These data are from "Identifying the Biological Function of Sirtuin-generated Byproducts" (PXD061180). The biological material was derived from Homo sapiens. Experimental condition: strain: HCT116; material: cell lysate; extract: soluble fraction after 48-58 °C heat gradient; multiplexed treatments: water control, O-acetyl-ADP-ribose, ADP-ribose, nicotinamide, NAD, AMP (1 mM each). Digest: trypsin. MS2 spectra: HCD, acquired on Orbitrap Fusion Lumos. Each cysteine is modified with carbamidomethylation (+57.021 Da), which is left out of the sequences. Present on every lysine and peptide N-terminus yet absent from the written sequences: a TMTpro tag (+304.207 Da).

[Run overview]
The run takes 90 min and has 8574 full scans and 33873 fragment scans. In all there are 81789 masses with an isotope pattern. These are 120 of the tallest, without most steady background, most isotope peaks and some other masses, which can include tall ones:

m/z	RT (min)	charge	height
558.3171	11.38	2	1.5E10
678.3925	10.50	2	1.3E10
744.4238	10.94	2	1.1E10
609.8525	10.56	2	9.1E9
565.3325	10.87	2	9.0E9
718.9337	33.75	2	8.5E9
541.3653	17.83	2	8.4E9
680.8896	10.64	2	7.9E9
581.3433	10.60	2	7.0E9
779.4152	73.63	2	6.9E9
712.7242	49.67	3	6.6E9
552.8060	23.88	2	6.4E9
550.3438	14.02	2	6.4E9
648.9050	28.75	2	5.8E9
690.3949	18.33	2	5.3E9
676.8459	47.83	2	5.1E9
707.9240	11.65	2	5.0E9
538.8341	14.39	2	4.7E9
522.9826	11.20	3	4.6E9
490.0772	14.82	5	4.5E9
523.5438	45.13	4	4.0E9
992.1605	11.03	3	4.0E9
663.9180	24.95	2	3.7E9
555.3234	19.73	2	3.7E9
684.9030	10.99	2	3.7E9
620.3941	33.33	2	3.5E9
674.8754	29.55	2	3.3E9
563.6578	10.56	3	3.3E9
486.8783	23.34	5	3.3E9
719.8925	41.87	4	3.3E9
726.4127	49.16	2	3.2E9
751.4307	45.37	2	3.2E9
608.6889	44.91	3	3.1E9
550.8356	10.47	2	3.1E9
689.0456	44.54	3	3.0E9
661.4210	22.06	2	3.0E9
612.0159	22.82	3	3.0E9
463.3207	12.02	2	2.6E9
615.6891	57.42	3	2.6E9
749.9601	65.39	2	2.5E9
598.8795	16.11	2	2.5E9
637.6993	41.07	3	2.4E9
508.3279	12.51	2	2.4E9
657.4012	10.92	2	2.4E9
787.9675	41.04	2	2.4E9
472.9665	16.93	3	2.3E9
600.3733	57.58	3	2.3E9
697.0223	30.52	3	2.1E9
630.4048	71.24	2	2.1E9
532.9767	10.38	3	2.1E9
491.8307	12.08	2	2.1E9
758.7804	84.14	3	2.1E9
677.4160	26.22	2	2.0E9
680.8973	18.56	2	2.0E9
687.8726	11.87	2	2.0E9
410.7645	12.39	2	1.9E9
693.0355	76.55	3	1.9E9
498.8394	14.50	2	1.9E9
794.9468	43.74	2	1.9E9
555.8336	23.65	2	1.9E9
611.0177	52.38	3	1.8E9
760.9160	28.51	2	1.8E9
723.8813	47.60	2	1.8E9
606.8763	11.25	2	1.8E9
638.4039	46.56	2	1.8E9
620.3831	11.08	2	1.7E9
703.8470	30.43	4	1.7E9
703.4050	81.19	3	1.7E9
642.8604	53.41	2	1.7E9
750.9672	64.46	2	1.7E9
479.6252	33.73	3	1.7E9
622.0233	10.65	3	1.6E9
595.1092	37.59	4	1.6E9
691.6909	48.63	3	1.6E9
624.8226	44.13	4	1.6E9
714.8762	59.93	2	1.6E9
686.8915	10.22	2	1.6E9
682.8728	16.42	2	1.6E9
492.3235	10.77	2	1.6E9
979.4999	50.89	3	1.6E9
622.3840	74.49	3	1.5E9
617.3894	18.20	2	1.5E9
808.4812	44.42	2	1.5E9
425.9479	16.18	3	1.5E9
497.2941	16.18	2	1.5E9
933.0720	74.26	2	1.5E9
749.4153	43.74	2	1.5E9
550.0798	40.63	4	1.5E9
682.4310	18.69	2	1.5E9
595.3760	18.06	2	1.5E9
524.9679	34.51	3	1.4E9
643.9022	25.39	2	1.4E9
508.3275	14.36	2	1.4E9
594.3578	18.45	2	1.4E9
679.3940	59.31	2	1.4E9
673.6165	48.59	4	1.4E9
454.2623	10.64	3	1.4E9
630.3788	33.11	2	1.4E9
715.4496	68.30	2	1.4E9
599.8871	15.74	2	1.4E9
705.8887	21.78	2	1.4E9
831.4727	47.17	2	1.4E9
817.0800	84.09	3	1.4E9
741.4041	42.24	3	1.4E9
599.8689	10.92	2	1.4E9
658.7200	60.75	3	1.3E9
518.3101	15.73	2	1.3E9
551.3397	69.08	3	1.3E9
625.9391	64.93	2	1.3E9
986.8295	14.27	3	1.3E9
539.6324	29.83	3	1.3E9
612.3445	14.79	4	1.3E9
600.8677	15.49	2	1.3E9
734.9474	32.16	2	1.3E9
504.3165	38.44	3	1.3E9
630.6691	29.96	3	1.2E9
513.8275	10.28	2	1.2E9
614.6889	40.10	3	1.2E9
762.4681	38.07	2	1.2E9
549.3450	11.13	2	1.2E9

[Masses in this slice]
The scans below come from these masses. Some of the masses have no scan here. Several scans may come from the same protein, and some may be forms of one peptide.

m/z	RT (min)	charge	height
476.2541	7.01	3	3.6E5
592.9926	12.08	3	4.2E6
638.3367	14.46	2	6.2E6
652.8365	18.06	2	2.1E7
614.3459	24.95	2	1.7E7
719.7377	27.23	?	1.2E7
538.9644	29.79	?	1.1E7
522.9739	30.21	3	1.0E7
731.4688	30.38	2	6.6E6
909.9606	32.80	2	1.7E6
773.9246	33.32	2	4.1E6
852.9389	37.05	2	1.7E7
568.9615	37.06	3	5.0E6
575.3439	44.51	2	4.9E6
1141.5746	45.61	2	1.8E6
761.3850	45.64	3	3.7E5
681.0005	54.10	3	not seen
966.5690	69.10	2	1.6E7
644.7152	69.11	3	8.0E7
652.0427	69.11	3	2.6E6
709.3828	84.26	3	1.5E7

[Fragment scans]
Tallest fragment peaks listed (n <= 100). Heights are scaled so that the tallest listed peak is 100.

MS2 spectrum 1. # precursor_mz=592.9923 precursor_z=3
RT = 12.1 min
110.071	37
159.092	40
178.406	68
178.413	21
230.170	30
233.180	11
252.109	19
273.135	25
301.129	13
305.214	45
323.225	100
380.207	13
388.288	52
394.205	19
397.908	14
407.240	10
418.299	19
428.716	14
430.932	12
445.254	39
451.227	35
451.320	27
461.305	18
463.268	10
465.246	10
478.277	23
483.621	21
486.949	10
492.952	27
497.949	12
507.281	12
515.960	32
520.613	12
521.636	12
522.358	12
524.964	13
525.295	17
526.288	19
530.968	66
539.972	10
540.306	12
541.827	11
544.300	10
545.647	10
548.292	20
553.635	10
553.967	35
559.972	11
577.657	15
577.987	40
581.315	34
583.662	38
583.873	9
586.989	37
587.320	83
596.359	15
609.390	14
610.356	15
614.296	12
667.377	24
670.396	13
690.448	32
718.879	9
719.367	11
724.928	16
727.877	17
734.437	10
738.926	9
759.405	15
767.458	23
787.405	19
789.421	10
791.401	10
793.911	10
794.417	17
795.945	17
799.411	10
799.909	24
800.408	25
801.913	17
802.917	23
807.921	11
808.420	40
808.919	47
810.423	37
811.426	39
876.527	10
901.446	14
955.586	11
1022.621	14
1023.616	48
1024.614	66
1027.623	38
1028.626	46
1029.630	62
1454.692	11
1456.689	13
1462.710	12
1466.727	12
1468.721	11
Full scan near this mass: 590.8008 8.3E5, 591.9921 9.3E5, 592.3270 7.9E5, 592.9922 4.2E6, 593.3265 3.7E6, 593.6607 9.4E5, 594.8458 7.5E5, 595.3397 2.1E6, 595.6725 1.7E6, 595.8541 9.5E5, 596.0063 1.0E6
Peak identities: no ion series assigned
Assignment: not identified

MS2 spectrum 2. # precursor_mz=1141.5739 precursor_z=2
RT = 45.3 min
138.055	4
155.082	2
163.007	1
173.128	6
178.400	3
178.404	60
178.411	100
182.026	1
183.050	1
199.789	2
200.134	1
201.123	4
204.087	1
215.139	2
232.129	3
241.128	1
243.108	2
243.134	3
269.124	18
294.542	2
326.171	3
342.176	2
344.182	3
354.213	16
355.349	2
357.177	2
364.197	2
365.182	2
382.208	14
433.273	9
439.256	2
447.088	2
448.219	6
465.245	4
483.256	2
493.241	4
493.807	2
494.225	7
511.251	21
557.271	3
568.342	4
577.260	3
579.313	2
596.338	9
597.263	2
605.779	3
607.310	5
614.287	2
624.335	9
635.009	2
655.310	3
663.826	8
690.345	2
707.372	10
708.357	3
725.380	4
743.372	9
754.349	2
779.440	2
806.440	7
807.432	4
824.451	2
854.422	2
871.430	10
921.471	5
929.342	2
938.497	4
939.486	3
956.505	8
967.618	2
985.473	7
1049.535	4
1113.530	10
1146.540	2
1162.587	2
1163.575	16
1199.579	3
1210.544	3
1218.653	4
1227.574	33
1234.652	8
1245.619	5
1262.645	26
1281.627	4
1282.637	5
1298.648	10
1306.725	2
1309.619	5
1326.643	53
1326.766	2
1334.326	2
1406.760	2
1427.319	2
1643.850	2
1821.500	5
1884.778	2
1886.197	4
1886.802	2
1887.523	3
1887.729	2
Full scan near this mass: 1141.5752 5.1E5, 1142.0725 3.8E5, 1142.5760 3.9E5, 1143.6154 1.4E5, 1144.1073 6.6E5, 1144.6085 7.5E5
Peak identities: 1326.643 = b8 | 1227.574 = b7 | 1262.645 = b8-CH4SO | 511.251 = int. PGNIE | 269.124 = int. PGN | 1163.575 = b7-CH4SO | 382.208 = int. PGNI | 1298.648 = a8 | 871.430 = b4 | 1113.530 = b6 | 743.372 = b3 | 433.273 = b1 | 596.338 = b2 | 624.335 = int. PGNIEL | 956.505 = y9 | 985.473 = b5 | 1309.619 = b8-NH3 | 921.471 = b5-CH4SO | 568.342 = a2 | 938.497 = y9-H2O | 807.432 = b4-CH4SO | 1049.535 = b6-CH4SO | 1210.544 = b7-NH3 | 326.171 = int. ELT-H2O | 1199.579 = a7 | 939.486 = y9-NH3 | 344.182 = int. ELT | 232.129 = y2 | 579.313 = b2-NH3 | 357.177 = int. NIE | 342.176 = int. QNV | 1643.850 = b12-CH4SO
Assignment: QYM(+15.99)QNQNVPGNIELTVN (99%)

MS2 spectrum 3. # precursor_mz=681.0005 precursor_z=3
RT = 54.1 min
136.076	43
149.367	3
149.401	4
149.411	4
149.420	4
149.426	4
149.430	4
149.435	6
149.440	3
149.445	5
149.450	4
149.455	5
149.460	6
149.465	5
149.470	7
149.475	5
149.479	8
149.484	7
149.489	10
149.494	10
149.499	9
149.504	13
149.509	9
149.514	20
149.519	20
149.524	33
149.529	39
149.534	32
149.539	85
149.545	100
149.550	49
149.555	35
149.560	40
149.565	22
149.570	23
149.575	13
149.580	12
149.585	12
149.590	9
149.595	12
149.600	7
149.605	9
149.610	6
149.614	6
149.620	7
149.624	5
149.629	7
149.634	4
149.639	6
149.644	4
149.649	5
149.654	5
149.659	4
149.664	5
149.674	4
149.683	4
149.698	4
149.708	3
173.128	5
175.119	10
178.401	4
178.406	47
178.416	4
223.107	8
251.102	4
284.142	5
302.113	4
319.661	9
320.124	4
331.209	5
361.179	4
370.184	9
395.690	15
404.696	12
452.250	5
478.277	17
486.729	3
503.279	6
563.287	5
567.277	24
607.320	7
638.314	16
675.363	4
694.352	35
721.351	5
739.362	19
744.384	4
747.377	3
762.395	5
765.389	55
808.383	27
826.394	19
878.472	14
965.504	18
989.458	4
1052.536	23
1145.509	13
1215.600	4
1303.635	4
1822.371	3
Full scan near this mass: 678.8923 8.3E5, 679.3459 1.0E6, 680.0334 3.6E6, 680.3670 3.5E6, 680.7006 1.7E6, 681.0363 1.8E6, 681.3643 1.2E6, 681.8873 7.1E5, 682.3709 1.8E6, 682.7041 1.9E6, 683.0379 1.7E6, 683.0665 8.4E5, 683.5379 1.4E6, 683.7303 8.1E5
Peak identities: 765.389 = y7 | 136.076 = imm Y | 694.352 = y6 | 808.383 = b5-H2O | 567.277 = b2 | 1052.536 = y10 | 739.362 = b4 | 826.394 = b5 | 965.504 = y9 | 478.277 = y4 | 638.314 = b3 | 878.472 = y8 | 1145.509 = b8-H2O | 175.119 = y1 | 607.320 = y5 | 503.279 = b2-CH4SO | 452.250 = b1 | 721.351 = b4-H2O | 331.209 = y3 | 762.395 = b5-CH4SO | 989.458 = b6 | 675.363 = b4-CH4SO | 1215.600 = y11 | 747.377 = y7-H2O
Assignment: M(+15.99)DATSYSSIASEFGVR (99%)

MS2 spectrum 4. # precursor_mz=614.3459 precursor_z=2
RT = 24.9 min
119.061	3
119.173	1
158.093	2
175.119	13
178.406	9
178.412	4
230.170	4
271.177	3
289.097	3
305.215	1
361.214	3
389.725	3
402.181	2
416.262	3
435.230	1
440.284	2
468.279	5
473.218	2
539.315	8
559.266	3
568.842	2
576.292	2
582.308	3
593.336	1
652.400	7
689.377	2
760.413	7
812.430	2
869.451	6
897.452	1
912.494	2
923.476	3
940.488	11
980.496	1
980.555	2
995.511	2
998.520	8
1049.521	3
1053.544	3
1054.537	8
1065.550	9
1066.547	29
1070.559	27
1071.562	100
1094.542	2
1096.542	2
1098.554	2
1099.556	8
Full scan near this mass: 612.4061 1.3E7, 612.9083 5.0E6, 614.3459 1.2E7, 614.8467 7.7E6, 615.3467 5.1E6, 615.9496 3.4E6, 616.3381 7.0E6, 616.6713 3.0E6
Peak identities: 175.119 = y1 | 940.488 = b6 | 539.315 = b2 | 652.400 = b3 | 760.413 = y7 | 869.451 = b5 | 468.279 = b1 | 271.177 = y2-NH3 | 289.097 = int. CGA | 559.266 = y5-NH3 | 416.262 = y4 | 576.292 = y5 | 912.494 = a6 | 812.430 = b4 | 440.284 = a1 | 402.181 = int. AICG | 158.093 = y1-NH3 | 689.377 = y6 | 305.215 = cleaved tag
Assignment: YAICGAIR (99%)

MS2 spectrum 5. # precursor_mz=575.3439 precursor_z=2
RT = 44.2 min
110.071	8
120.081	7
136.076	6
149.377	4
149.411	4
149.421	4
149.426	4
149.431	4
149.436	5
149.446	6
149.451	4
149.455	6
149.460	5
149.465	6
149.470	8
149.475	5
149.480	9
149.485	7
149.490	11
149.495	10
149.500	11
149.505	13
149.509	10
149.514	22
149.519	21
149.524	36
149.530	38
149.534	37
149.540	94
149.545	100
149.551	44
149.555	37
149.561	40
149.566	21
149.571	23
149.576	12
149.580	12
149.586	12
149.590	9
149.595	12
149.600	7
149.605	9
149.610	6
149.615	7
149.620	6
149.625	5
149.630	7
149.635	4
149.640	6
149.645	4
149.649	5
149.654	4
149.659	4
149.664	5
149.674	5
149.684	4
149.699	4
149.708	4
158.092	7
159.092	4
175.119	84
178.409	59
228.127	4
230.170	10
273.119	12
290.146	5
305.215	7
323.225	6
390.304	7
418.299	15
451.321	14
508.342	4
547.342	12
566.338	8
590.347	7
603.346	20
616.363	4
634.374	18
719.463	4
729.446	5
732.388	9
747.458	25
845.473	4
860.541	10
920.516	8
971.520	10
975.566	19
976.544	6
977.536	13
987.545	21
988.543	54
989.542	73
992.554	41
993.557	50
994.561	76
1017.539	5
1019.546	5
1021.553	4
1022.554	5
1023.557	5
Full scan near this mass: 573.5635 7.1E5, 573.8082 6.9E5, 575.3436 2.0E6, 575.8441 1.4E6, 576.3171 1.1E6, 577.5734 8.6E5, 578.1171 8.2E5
Peak identities: 175.119 = y1 | 747.458 = b4 | 603.346 = y5 | 975.566 = b6 | 634.374 = b3 | 418.299 = b1 | 547.342 = b2 | 273.119 = y2-NH3 | 860.541 = b5 | 732.388 = y6 | 566.338 = p-H2O(2+) | 305.215 = cleaved tag | 390.304 = a1 | 158.092 = y1-NH3 | 729.446 = b4-H2O | 290.146 = y2 | 719.463 = a4 | 616.363 = b3-H2O
Assignment: IESLIDR (90%) / IESLLDR (5%)
The sequence fits with Ile and with Leu.

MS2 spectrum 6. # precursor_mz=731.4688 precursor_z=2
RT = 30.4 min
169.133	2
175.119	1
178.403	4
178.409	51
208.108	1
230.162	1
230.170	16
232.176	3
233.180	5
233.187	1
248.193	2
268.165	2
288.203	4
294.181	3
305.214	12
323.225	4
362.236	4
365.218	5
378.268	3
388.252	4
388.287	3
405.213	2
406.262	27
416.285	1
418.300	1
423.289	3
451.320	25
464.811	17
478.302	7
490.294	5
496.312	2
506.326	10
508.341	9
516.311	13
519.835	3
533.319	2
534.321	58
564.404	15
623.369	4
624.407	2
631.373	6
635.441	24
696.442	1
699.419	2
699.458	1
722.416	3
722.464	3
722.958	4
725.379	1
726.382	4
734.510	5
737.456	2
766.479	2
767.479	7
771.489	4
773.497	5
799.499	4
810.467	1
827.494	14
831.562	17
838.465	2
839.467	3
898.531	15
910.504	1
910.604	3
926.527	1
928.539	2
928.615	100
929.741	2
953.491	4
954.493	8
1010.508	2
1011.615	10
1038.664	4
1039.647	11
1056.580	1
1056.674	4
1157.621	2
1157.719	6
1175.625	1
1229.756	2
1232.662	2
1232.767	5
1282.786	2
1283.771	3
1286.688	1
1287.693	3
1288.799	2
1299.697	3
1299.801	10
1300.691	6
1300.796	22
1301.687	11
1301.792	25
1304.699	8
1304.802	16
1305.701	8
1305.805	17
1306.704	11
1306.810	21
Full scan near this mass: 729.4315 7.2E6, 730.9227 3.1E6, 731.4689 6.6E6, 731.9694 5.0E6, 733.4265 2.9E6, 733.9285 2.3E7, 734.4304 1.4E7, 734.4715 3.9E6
Peak identities: 928.615 = y6 | 534.321 = b2 | 406.262 = b1 | 451.320 = y1 | 635.441 = y3 | 464.811 = y6(2+) | 831.562 = y5 | 564.404 = y2 | 898.531 = b6 | 827.494 = b5 | 516.311 = b2-H2O | 305.214 = cleaved tag | 1039.647 = y7-NH3 | 506.326 = a2 | 1011.615 = b7 | 478.302 = int. PPVAL | 631.373 = b3 | 734.510 = y4 | 365.218 = int. PPVA | 799.499 = a5 | 1056.674 = y7 | 722.958 = p-NH3(2+) | 378.268 = a1 | 722.464 = p-H2O(2+) | 294.181 = int. PPV | 268.165 = int. PVA | 810.467 = b5-NH3 | 416.285 = y5(2+)
Assignment: TQPPVALK (99%)

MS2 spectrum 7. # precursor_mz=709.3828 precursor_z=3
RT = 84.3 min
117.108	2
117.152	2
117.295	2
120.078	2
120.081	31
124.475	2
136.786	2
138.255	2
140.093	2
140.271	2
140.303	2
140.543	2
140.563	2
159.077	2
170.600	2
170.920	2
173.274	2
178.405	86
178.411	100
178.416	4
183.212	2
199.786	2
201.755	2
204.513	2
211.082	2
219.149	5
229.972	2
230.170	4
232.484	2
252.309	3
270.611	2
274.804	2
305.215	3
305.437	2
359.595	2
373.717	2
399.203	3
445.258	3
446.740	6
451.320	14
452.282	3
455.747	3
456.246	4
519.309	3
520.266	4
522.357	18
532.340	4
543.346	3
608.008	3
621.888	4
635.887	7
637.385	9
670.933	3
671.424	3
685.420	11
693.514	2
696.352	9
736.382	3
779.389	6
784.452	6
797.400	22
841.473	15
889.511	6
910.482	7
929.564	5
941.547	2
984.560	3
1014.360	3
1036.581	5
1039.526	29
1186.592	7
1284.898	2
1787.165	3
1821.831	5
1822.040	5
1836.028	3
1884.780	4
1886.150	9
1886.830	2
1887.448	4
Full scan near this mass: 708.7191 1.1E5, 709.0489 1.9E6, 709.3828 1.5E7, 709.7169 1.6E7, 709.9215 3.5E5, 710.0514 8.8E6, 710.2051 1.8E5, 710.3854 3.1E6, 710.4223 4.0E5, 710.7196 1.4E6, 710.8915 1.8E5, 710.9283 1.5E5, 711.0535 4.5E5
Peak identities: 120.081 = imm F | 1039.526 = b6 | 797.400 = b4 | 522.357 = y2 | 841.473 = y5 | 451.320 = y1 | 637.385 = y3 | 696.352 = b3 | 910.482 = b5 | 1186.592 = b7 | 779.389 = b4-H2O | 784.452 = y4 | 452.282 = b1 | 305.215 = cleaved tag
Assignment: FEDTLEFVGFDAK (99%)

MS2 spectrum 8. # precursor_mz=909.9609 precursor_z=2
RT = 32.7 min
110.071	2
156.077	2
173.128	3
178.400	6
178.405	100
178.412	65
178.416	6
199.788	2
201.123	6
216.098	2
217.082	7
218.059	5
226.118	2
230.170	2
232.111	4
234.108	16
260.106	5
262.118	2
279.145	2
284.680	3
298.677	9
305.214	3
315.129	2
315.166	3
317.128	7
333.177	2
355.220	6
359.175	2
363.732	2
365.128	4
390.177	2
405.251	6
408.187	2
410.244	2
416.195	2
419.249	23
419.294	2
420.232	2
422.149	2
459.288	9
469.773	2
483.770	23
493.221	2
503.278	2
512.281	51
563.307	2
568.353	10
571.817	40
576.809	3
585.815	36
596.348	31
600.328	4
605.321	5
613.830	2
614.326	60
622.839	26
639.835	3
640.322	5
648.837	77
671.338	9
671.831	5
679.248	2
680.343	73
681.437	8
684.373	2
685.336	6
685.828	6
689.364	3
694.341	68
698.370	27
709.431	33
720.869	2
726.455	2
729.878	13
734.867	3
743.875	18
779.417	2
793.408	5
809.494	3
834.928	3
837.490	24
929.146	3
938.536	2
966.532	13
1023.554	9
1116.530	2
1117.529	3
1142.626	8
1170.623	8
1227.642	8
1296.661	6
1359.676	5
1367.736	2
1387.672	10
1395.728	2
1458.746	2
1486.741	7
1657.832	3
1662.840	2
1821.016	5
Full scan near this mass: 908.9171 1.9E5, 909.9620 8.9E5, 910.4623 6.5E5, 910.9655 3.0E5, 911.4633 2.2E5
Peak identities: 694.341 = b10(2+) | 614.326 = b9(2+) | 512.281 = b7(2+) | 585.815 = b8(2+) | 709.431 = b4 | 596.348 = b3 | 837.490 = b5 | 743.875 = b11(2+) | 234.108 = y2 | 966.532 = b6 | 1387.672 = b10 | 568.353 = a3 | 459.288 = b2 | 1023.554 = b7 | 1227.642 = b9 | 1170.623 = b8 | 681.437 = a4 | 1142.626 = a8 | 1486.741 = b11 | 217.082 = y2-NH3 | 317.128 = int. GCV | 685.828 = b10-NH3(2+) | 685.336 = b10-H2O(2+) | 201.123 = int. VT | 793.408 = b12(2+) | 1359.676 = a10 | 260.106 = int. CV | 218.059 = int. GC | 605.321 = b9-H2O(2+) | 365.128 = int. FGC | 232.111 = int. CV-CO | 834.928 = b13-H2O(2+) | 305.214 = cleaved tag | 315.166 = y3-H2O | 173.128 = int. VT-CO | 576.809 = b8-H2O(2+) | 734.867 = b11-H2O(2+) | 809.494 = a5 | 938.536 = a6 | 422.149 = int. GFGC | 359.175 = int. CVV | 315.129 = int. QEG | 416.195 = int. GCVV | 1458.746 = a11 | 262.118 = int. GFG | 110.071 = imm H | 503.278 = b7-H2O(2+) | 216.098 = y2-H2O | 333.177 = y3
Assignment: PGHLQEGFGCVVTN (99%)

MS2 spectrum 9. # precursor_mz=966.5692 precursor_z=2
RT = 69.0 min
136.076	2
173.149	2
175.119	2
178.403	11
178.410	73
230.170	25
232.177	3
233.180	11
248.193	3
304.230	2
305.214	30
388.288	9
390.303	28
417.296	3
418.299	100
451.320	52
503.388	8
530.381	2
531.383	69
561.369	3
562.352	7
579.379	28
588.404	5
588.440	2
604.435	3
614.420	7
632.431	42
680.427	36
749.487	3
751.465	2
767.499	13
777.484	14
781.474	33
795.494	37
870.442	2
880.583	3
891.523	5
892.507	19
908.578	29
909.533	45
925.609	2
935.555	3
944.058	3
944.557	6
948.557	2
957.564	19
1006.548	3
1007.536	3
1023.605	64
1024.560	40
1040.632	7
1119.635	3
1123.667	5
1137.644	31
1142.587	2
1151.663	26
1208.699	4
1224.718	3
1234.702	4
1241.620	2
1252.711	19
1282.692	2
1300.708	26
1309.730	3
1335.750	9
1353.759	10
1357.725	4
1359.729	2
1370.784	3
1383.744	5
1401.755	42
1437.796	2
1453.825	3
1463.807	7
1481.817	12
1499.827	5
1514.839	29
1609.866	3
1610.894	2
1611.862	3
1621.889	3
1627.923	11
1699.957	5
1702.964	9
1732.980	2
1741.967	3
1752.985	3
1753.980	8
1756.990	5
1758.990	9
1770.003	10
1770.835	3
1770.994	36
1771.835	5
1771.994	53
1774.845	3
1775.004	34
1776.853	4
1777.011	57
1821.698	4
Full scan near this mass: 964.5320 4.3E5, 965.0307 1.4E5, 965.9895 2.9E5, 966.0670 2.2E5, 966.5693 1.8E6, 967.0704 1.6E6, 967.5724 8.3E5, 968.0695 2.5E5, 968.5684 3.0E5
Peak identities: 418.299 = b1 | 531.383 = b2 | 1023.605 = b6 | 451.320 = y1 | 909.533 = y5 | 632.431 = b3 | 1401.755 = y9 | 1024.560 = y6 | 795.494 = b4 | 680.427 = y3 | 781.474 = y4 | 1137.644 = y7 | 305.214 = cleaved tag | 908.578 = b5 | 1514.839 = y10 | 390.303 = a1 | 579.379 = y2 | 1300.708 = y8 | 1151.663 = b7 | 1252.711 = b8 | 957.564 = p-H2O(2+) | 892.507 = y5-NH3 | 777.484 = b4-H2O | 767.499 = a4 | 1481.817 = b10 | 1353.759 = b9 | 1335.750 = b9-H2O | 503.388 = a2 | 1463.807 = b10-H2O | 562.352 = y2-NH3 | 614.420 = b3-H2O | 891.523 = y5-H2O | 1383.744 = y9-H2O | 1123.667 = a7 | 1234.702 = b8-H2O | 1007.536 = y6-NH3 | 1006.548 = y6-H2O | 1453.825 = a10 | 880.583 = a5 | 561.369 = y2-H2O | 604.435 = a3 | 1119.635 = y7-H2O | 1224.718 = a8 | 1282.692 = y8-H2O | 136.076 = imm Y
Assignment: LITYLDQTTQK (99%)

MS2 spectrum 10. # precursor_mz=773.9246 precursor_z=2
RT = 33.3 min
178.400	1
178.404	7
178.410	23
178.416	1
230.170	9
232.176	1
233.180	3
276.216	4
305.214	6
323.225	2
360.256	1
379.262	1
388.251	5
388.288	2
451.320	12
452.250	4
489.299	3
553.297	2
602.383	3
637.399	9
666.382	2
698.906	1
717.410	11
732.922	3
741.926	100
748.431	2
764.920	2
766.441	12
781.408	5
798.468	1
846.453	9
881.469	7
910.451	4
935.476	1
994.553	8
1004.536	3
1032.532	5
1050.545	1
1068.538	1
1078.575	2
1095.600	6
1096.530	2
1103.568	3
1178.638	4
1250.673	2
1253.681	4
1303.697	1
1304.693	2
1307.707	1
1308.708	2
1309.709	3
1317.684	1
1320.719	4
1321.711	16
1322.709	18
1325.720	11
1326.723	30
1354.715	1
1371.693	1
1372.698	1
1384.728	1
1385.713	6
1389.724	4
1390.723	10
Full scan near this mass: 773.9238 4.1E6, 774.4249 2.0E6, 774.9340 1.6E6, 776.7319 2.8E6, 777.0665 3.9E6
Peak identities: 741.926 = p-CH4SO(2+) | 451.320 = y1 | 766.441 = y3 | 717.410 = b4-CH4SO | 637.399 = y2 | 846.453 = b5-CH4SO | 994.553 = y5 | 881.469 = y4 | 1095.600 = y6 | 305.214 = cleaved tag | 781.408 = b4 | 1032.532 = b6-CH4SO | 910.451 = b5 | 452.250 = b1 | 489.299 = b2-CH4SO | 602.383 = b3-CH4SO | 1078.575 = y6-NH3 | 1096.530 = b6 | 748.431 = y3-H2O | 666.382 = b3 | 764.920 = p-H2O(2+) | 553.297 = b2 | 1068.538 = a6
Assignment: M(+15.99)TLDEWK (99%)

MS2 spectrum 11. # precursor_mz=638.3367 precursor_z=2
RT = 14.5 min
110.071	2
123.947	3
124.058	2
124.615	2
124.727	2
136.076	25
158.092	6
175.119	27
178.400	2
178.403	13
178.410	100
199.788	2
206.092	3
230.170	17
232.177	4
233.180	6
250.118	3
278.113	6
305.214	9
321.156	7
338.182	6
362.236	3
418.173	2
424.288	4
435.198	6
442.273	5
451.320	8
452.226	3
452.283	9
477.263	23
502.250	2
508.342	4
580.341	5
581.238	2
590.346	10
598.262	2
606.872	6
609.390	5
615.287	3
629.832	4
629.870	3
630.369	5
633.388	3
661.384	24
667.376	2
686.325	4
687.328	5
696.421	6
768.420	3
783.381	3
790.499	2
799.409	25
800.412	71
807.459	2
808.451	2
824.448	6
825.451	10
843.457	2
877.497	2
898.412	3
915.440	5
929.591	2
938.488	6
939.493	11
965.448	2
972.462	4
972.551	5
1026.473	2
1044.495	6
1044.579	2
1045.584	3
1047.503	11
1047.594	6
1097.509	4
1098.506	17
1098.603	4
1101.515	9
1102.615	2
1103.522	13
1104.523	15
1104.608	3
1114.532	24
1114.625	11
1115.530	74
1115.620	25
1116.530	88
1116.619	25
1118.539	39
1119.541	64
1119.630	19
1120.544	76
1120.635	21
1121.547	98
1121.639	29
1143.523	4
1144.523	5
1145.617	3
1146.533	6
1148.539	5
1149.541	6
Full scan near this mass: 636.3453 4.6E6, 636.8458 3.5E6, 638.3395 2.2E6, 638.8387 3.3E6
Peak identities: 175.119 = y1 | 136.076 = imm Y | 799.409 = y6 | 661.384 = b4 | 477.263 = b2 | 590.346 = b3 | 305.214 = cleaved tag | 321.156 = y2-NH3 | 824.448 = b5 | 435.198 = y3-NH3 | 938.488 = b6 | 338.182 = y2 | 158.092 = y1-NH3 | 686.325 = y5 | 615.287 = y4 | 452.226 = y3 | 362.236 = b1 | 633.388 = a4 | 598.262 = y4-NH3
Assignment: GDLAYNYR (90%)

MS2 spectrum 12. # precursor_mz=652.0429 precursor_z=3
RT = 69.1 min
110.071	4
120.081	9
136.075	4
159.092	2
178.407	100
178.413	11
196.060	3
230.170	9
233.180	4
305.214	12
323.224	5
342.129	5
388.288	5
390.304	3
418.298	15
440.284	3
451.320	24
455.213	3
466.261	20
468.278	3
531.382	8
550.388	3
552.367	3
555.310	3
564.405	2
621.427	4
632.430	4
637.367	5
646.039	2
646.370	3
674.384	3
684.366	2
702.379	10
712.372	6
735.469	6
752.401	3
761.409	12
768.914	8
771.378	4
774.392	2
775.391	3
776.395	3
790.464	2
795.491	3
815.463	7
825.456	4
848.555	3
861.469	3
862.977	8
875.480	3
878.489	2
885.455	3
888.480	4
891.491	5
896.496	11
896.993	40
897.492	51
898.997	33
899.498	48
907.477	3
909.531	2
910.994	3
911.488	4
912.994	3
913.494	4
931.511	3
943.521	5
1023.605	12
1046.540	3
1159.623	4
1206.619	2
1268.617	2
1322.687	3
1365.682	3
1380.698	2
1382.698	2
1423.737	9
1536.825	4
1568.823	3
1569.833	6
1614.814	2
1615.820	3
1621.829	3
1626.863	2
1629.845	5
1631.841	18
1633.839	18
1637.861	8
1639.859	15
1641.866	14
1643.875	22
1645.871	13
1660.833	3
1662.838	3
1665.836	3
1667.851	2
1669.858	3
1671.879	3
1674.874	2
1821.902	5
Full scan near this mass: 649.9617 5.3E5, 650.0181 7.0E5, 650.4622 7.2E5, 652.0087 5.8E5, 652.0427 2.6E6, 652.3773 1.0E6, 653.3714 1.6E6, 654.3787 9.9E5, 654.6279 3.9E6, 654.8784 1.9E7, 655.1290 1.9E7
Peak identities: no ion series assigned
Assignment: unassigned

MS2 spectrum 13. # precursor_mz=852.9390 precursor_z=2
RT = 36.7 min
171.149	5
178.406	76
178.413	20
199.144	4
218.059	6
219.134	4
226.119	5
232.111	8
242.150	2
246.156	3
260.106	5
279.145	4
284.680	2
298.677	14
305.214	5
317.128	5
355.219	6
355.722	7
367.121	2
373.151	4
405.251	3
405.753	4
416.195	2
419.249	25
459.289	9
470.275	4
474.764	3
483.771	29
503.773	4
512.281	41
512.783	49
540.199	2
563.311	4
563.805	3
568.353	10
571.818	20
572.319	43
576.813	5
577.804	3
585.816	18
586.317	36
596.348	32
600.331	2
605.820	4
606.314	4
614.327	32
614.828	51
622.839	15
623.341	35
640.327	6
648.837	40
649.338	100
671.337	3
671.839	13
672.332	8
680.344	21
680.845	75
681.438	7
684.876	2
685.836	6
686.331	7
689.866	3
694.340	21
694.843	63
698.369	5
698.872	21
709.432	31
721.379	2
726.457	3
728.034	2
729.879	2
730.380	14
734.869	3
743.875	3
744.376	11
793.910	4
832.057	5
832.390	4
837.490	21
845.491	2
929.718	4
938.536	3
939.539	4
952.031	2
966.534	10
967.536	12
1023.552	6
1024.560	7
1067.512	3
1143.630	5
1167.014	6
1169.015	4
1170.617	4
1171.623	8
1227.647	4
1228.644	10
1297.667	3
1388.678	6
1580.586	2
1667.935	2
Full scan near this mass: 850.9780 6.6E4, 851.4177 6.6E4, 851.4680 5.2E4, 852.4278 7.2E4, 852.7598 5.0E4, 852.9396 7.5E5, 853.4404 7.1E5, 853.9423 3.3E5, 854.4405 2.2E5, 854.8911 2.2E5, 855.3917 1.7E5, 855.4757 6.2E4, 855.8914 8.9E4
Compared with scan 8, this peptide measures about 114.04 Da lighter. Recurring here: scan 8's b7, b7(2+), b8, b8(2+), b9, b9(2+), b10(2+) and b11(2+). Shifted by that mass: that scan's y3 to 219.134 (y2 here).
Peak identities: 512.783 = b7(2+)+i | 512.281 = b7(2+) | 596.348 = b3 | 614.327 = b9(2+) | 709.432 = b4 | 483.771 = b6(2+) | 694.340 = b10(2+) | 837.490 = b5 | 585.816 = b8(2+) | 568.353 = a3 | 966.534 = b6 | 459.289 = b2 | 1024.560 = b7+i | 681.438 = a4 | 1023.552 = b7 | 317.128 = int. GCV | 305.214 = cleaved tag | 576.813 = b8-H2O(2+) | 1227.647 = b9 | 219.134 = y2 | 503.773 = b7-NH3(2+) | 1170.617 = b8 | 743.875 = b11(2+) | 474.764 = b6-H2O(2+) | 938.536 = a6 | 734.869 = b11-H2O(2+) | 416.195 = int. GCVV
Assignment: PGHLQEGFGCVVT (99%)

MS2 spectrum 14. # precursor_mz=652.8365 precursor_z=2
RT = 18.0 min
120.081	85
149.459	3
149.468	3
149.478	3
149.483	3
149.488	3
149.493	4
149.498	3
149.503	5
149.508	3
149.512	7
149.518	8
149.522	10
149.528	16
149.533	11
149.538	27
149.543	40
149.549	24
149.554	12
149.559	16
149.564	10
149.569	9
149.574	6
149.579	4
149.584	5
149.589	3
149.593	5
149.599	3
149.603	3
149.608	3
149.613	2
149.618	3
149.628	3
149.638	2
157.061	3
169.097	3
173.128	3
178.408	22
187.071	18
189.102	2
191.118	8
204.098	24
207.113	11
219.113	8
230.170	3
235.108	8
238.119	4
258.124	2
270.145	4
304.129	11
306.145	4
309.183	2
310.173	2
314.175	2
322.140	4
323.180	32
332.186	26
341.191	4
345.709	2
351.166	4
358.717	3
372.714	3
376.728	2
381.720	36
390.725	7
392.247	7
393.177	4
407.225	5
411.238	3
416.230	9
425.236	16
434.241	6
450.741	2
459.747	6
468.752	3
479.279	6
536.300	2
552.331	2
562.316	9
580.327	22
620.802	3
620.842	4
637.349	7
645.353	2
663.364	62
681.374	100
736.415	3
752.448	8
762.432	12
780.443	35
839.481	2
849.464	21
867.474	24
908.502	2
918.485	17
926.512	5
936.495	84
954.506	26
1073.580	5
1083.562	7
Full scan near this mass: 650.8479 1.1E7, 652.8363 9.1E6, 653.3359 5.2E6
Peak identities: 681.374 = b4 | 120.081 = imm F | 936.495 = b7-H2O | 663.364 = b4-H2O | 780.443 = b5 | 954.506 = b7 | 204.098 = y2 | 867.474 = b6 | 580.327 = b3 | 849.464 = b6-H2O | 187.071 = y2-NH3 | 762.432 = b5-H2O | 207.113 = int. SF-CO | 304.129 = int. SSF-H2O | 562.316 = b3-H2O | 235.108 = int. SF | 219.113 = int. FA | 191.118 = int. FA-CO | 752.448 = a5 | 1083.562 = b8-H2O | 392.247 = b1 | 479.279 = b2 | 926.512 = a7 | 351.166 = y3 | 322.140 = int. SSF | 393.177 = int. SSFA | 306.145 = int. SFA | 839.481 = a6 | 552.331 = a3
Assignment: SSTTVSSFAN (99%)

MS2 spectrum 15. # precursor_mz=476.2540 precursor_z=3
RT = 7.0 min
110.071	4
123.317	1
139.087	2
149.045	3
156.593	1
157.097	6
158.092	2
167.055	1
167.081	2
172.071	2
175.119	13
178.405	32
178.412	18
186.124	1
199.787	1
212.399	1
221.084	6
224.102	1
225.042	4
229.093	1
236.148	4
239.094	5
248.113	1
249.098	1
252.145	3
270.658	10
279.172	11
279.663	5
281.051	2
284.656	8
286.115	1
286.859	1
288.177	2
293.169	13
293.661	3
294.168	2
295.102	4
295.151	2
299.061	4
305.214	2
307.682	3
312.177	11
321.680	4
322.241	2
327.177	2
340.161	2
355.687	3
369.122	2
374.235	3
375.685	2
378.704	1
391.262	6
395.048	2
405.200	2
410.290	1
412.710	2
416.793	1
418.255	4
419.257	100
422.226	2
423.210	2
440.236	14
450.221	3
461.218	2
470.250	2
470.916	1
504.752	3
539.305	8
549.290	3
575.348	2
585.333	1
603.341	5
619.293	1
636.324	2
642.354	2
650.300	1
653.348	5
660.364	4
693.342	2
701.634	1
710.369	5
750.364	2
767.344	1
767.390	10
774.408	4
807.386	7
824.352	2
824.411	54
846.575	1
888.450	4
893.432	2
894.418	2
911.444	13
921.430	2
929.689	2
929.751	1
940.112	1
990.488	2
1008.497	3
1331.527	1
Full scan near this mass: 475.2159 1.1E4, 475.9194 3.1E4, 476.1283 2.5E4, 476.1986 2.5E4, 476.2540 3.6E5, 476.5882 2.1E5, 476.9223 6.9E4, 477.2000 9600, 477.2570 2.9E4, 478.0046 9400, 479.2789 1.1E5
Peak identities: 419.257 = b1 | 824.411 = y8 | 440.236 = y3 | 911.444 = y9 | 175.119 = y1 | 312.177 = y2 | 767.390 = y7 | 539.305 = y4 | 807.386 = y8-NH3 | 391.262 = a1 | 710.369 = y6 | 653.348 = y5 | 603.341 = b3 | 660.364 = b4 | 110.071 = imm H | 888.450 = b7 | 774.408 = b6 | 355.687 = y6(2+) | 1008.497 = y10 | 504.752 = y10(2+) | 893.432 = y9-H2O | 894.418 = y9-NH3 | 750.364 = y7-NH3 | 295.151 = y2-NH3 | 294.168 = y2-H2O | 305.214 = cleaved tag | 423.210 = y3-NH3 | 636.324 = y5-NH3 | 412.710 = y8(2+) | 575.348 = a3 | 375.685 = y7-NH3(2+) | 693.342 = y6-NH3 | 470.250 = p-H2O(3+) | 172.071 = int. GN | 422.226 = y3-H2O | 158.092 = y1-NH3 | 642.354 = b4-H2O | 990.488 = y10-H2O | 327.177 = y5(2+) | 585.333 = b3-H2O | 156.593 = y2(2+) | 286.115 = int. GGGN | 229.093 = int. GGN
Assignment: NPSGGGNVQHR (99%)

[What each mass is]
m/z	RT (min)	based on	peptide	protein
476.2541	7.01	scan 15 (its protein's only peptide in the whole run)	NPSGGGNVQHR	EWSR1 (rests on one peptide)
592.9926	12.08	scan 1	unknown	-
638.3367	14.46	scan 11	GDLAYNYR	TMX3
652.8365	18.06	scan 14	SSTTVSSFAN	CUL4B
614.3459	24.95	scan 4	YAICGAIR	RPS21
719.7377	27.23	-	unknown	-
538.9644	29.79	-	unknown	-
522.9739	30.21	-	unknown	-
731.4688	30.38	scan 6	TQPPVALK	SERBP1
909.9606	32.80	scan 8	PGHLQEGFGCVVTN	SERBP1
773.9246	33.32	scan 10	M(+15.99)TLDEWK	SERBP1 (or a close relative)
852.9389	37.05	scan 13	PGHLQEGFGCVVT	SERBP1
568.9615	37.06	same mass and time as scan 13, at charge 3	PGHLQEGFGCVVT	SERBP1
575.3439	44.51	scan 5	IESLIDR	CUL4B (or a close relative)
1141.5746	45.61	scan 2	QYM(+15.99)QNQNVPGNIELTVN	CUL4B
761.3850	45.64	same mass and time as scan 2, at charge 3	QYM(+15.99)QNQNVPGNIELTVN	CUL4B
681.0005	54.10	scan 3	M(+15.99)DATSYSSIASEFGVR	TMX3
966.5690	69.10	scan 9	LITYLDQTTQK	CUL4B
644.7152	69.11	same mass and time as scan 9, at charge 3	LITYLDQTTQK	CUL4B
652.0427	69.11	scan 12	unknown	-
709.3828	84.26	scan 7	FEDTLEFVGFDAK	CUL4B

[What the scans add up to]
- Scans 2, 5, 7, 9 and 14: 5 peptides of Cullin-4B (CUL4B, Q13620). These scans cover residues 121-133, 179-188, 428-438, 664-680 and 890-896 of its 913 residues. 1 of the peptides could also come from a close relative.
- Scans 3 and 11: 2 peptides of Protein disulfide-isomerase TMX3 (TMX3, Q96JJ7). These scans cover residues 82-97 and 107-114 of its 454 residues.
- Scans 6, 8, 10 and 13: 4 peptides of SERPINE1 mRNA-binding protein 1 (SERBP1, Q8NC51). These scans cover residues 2-15, 95-102 and 288-294 of its 408 residues. 1 of the peptides could also come from a close relative.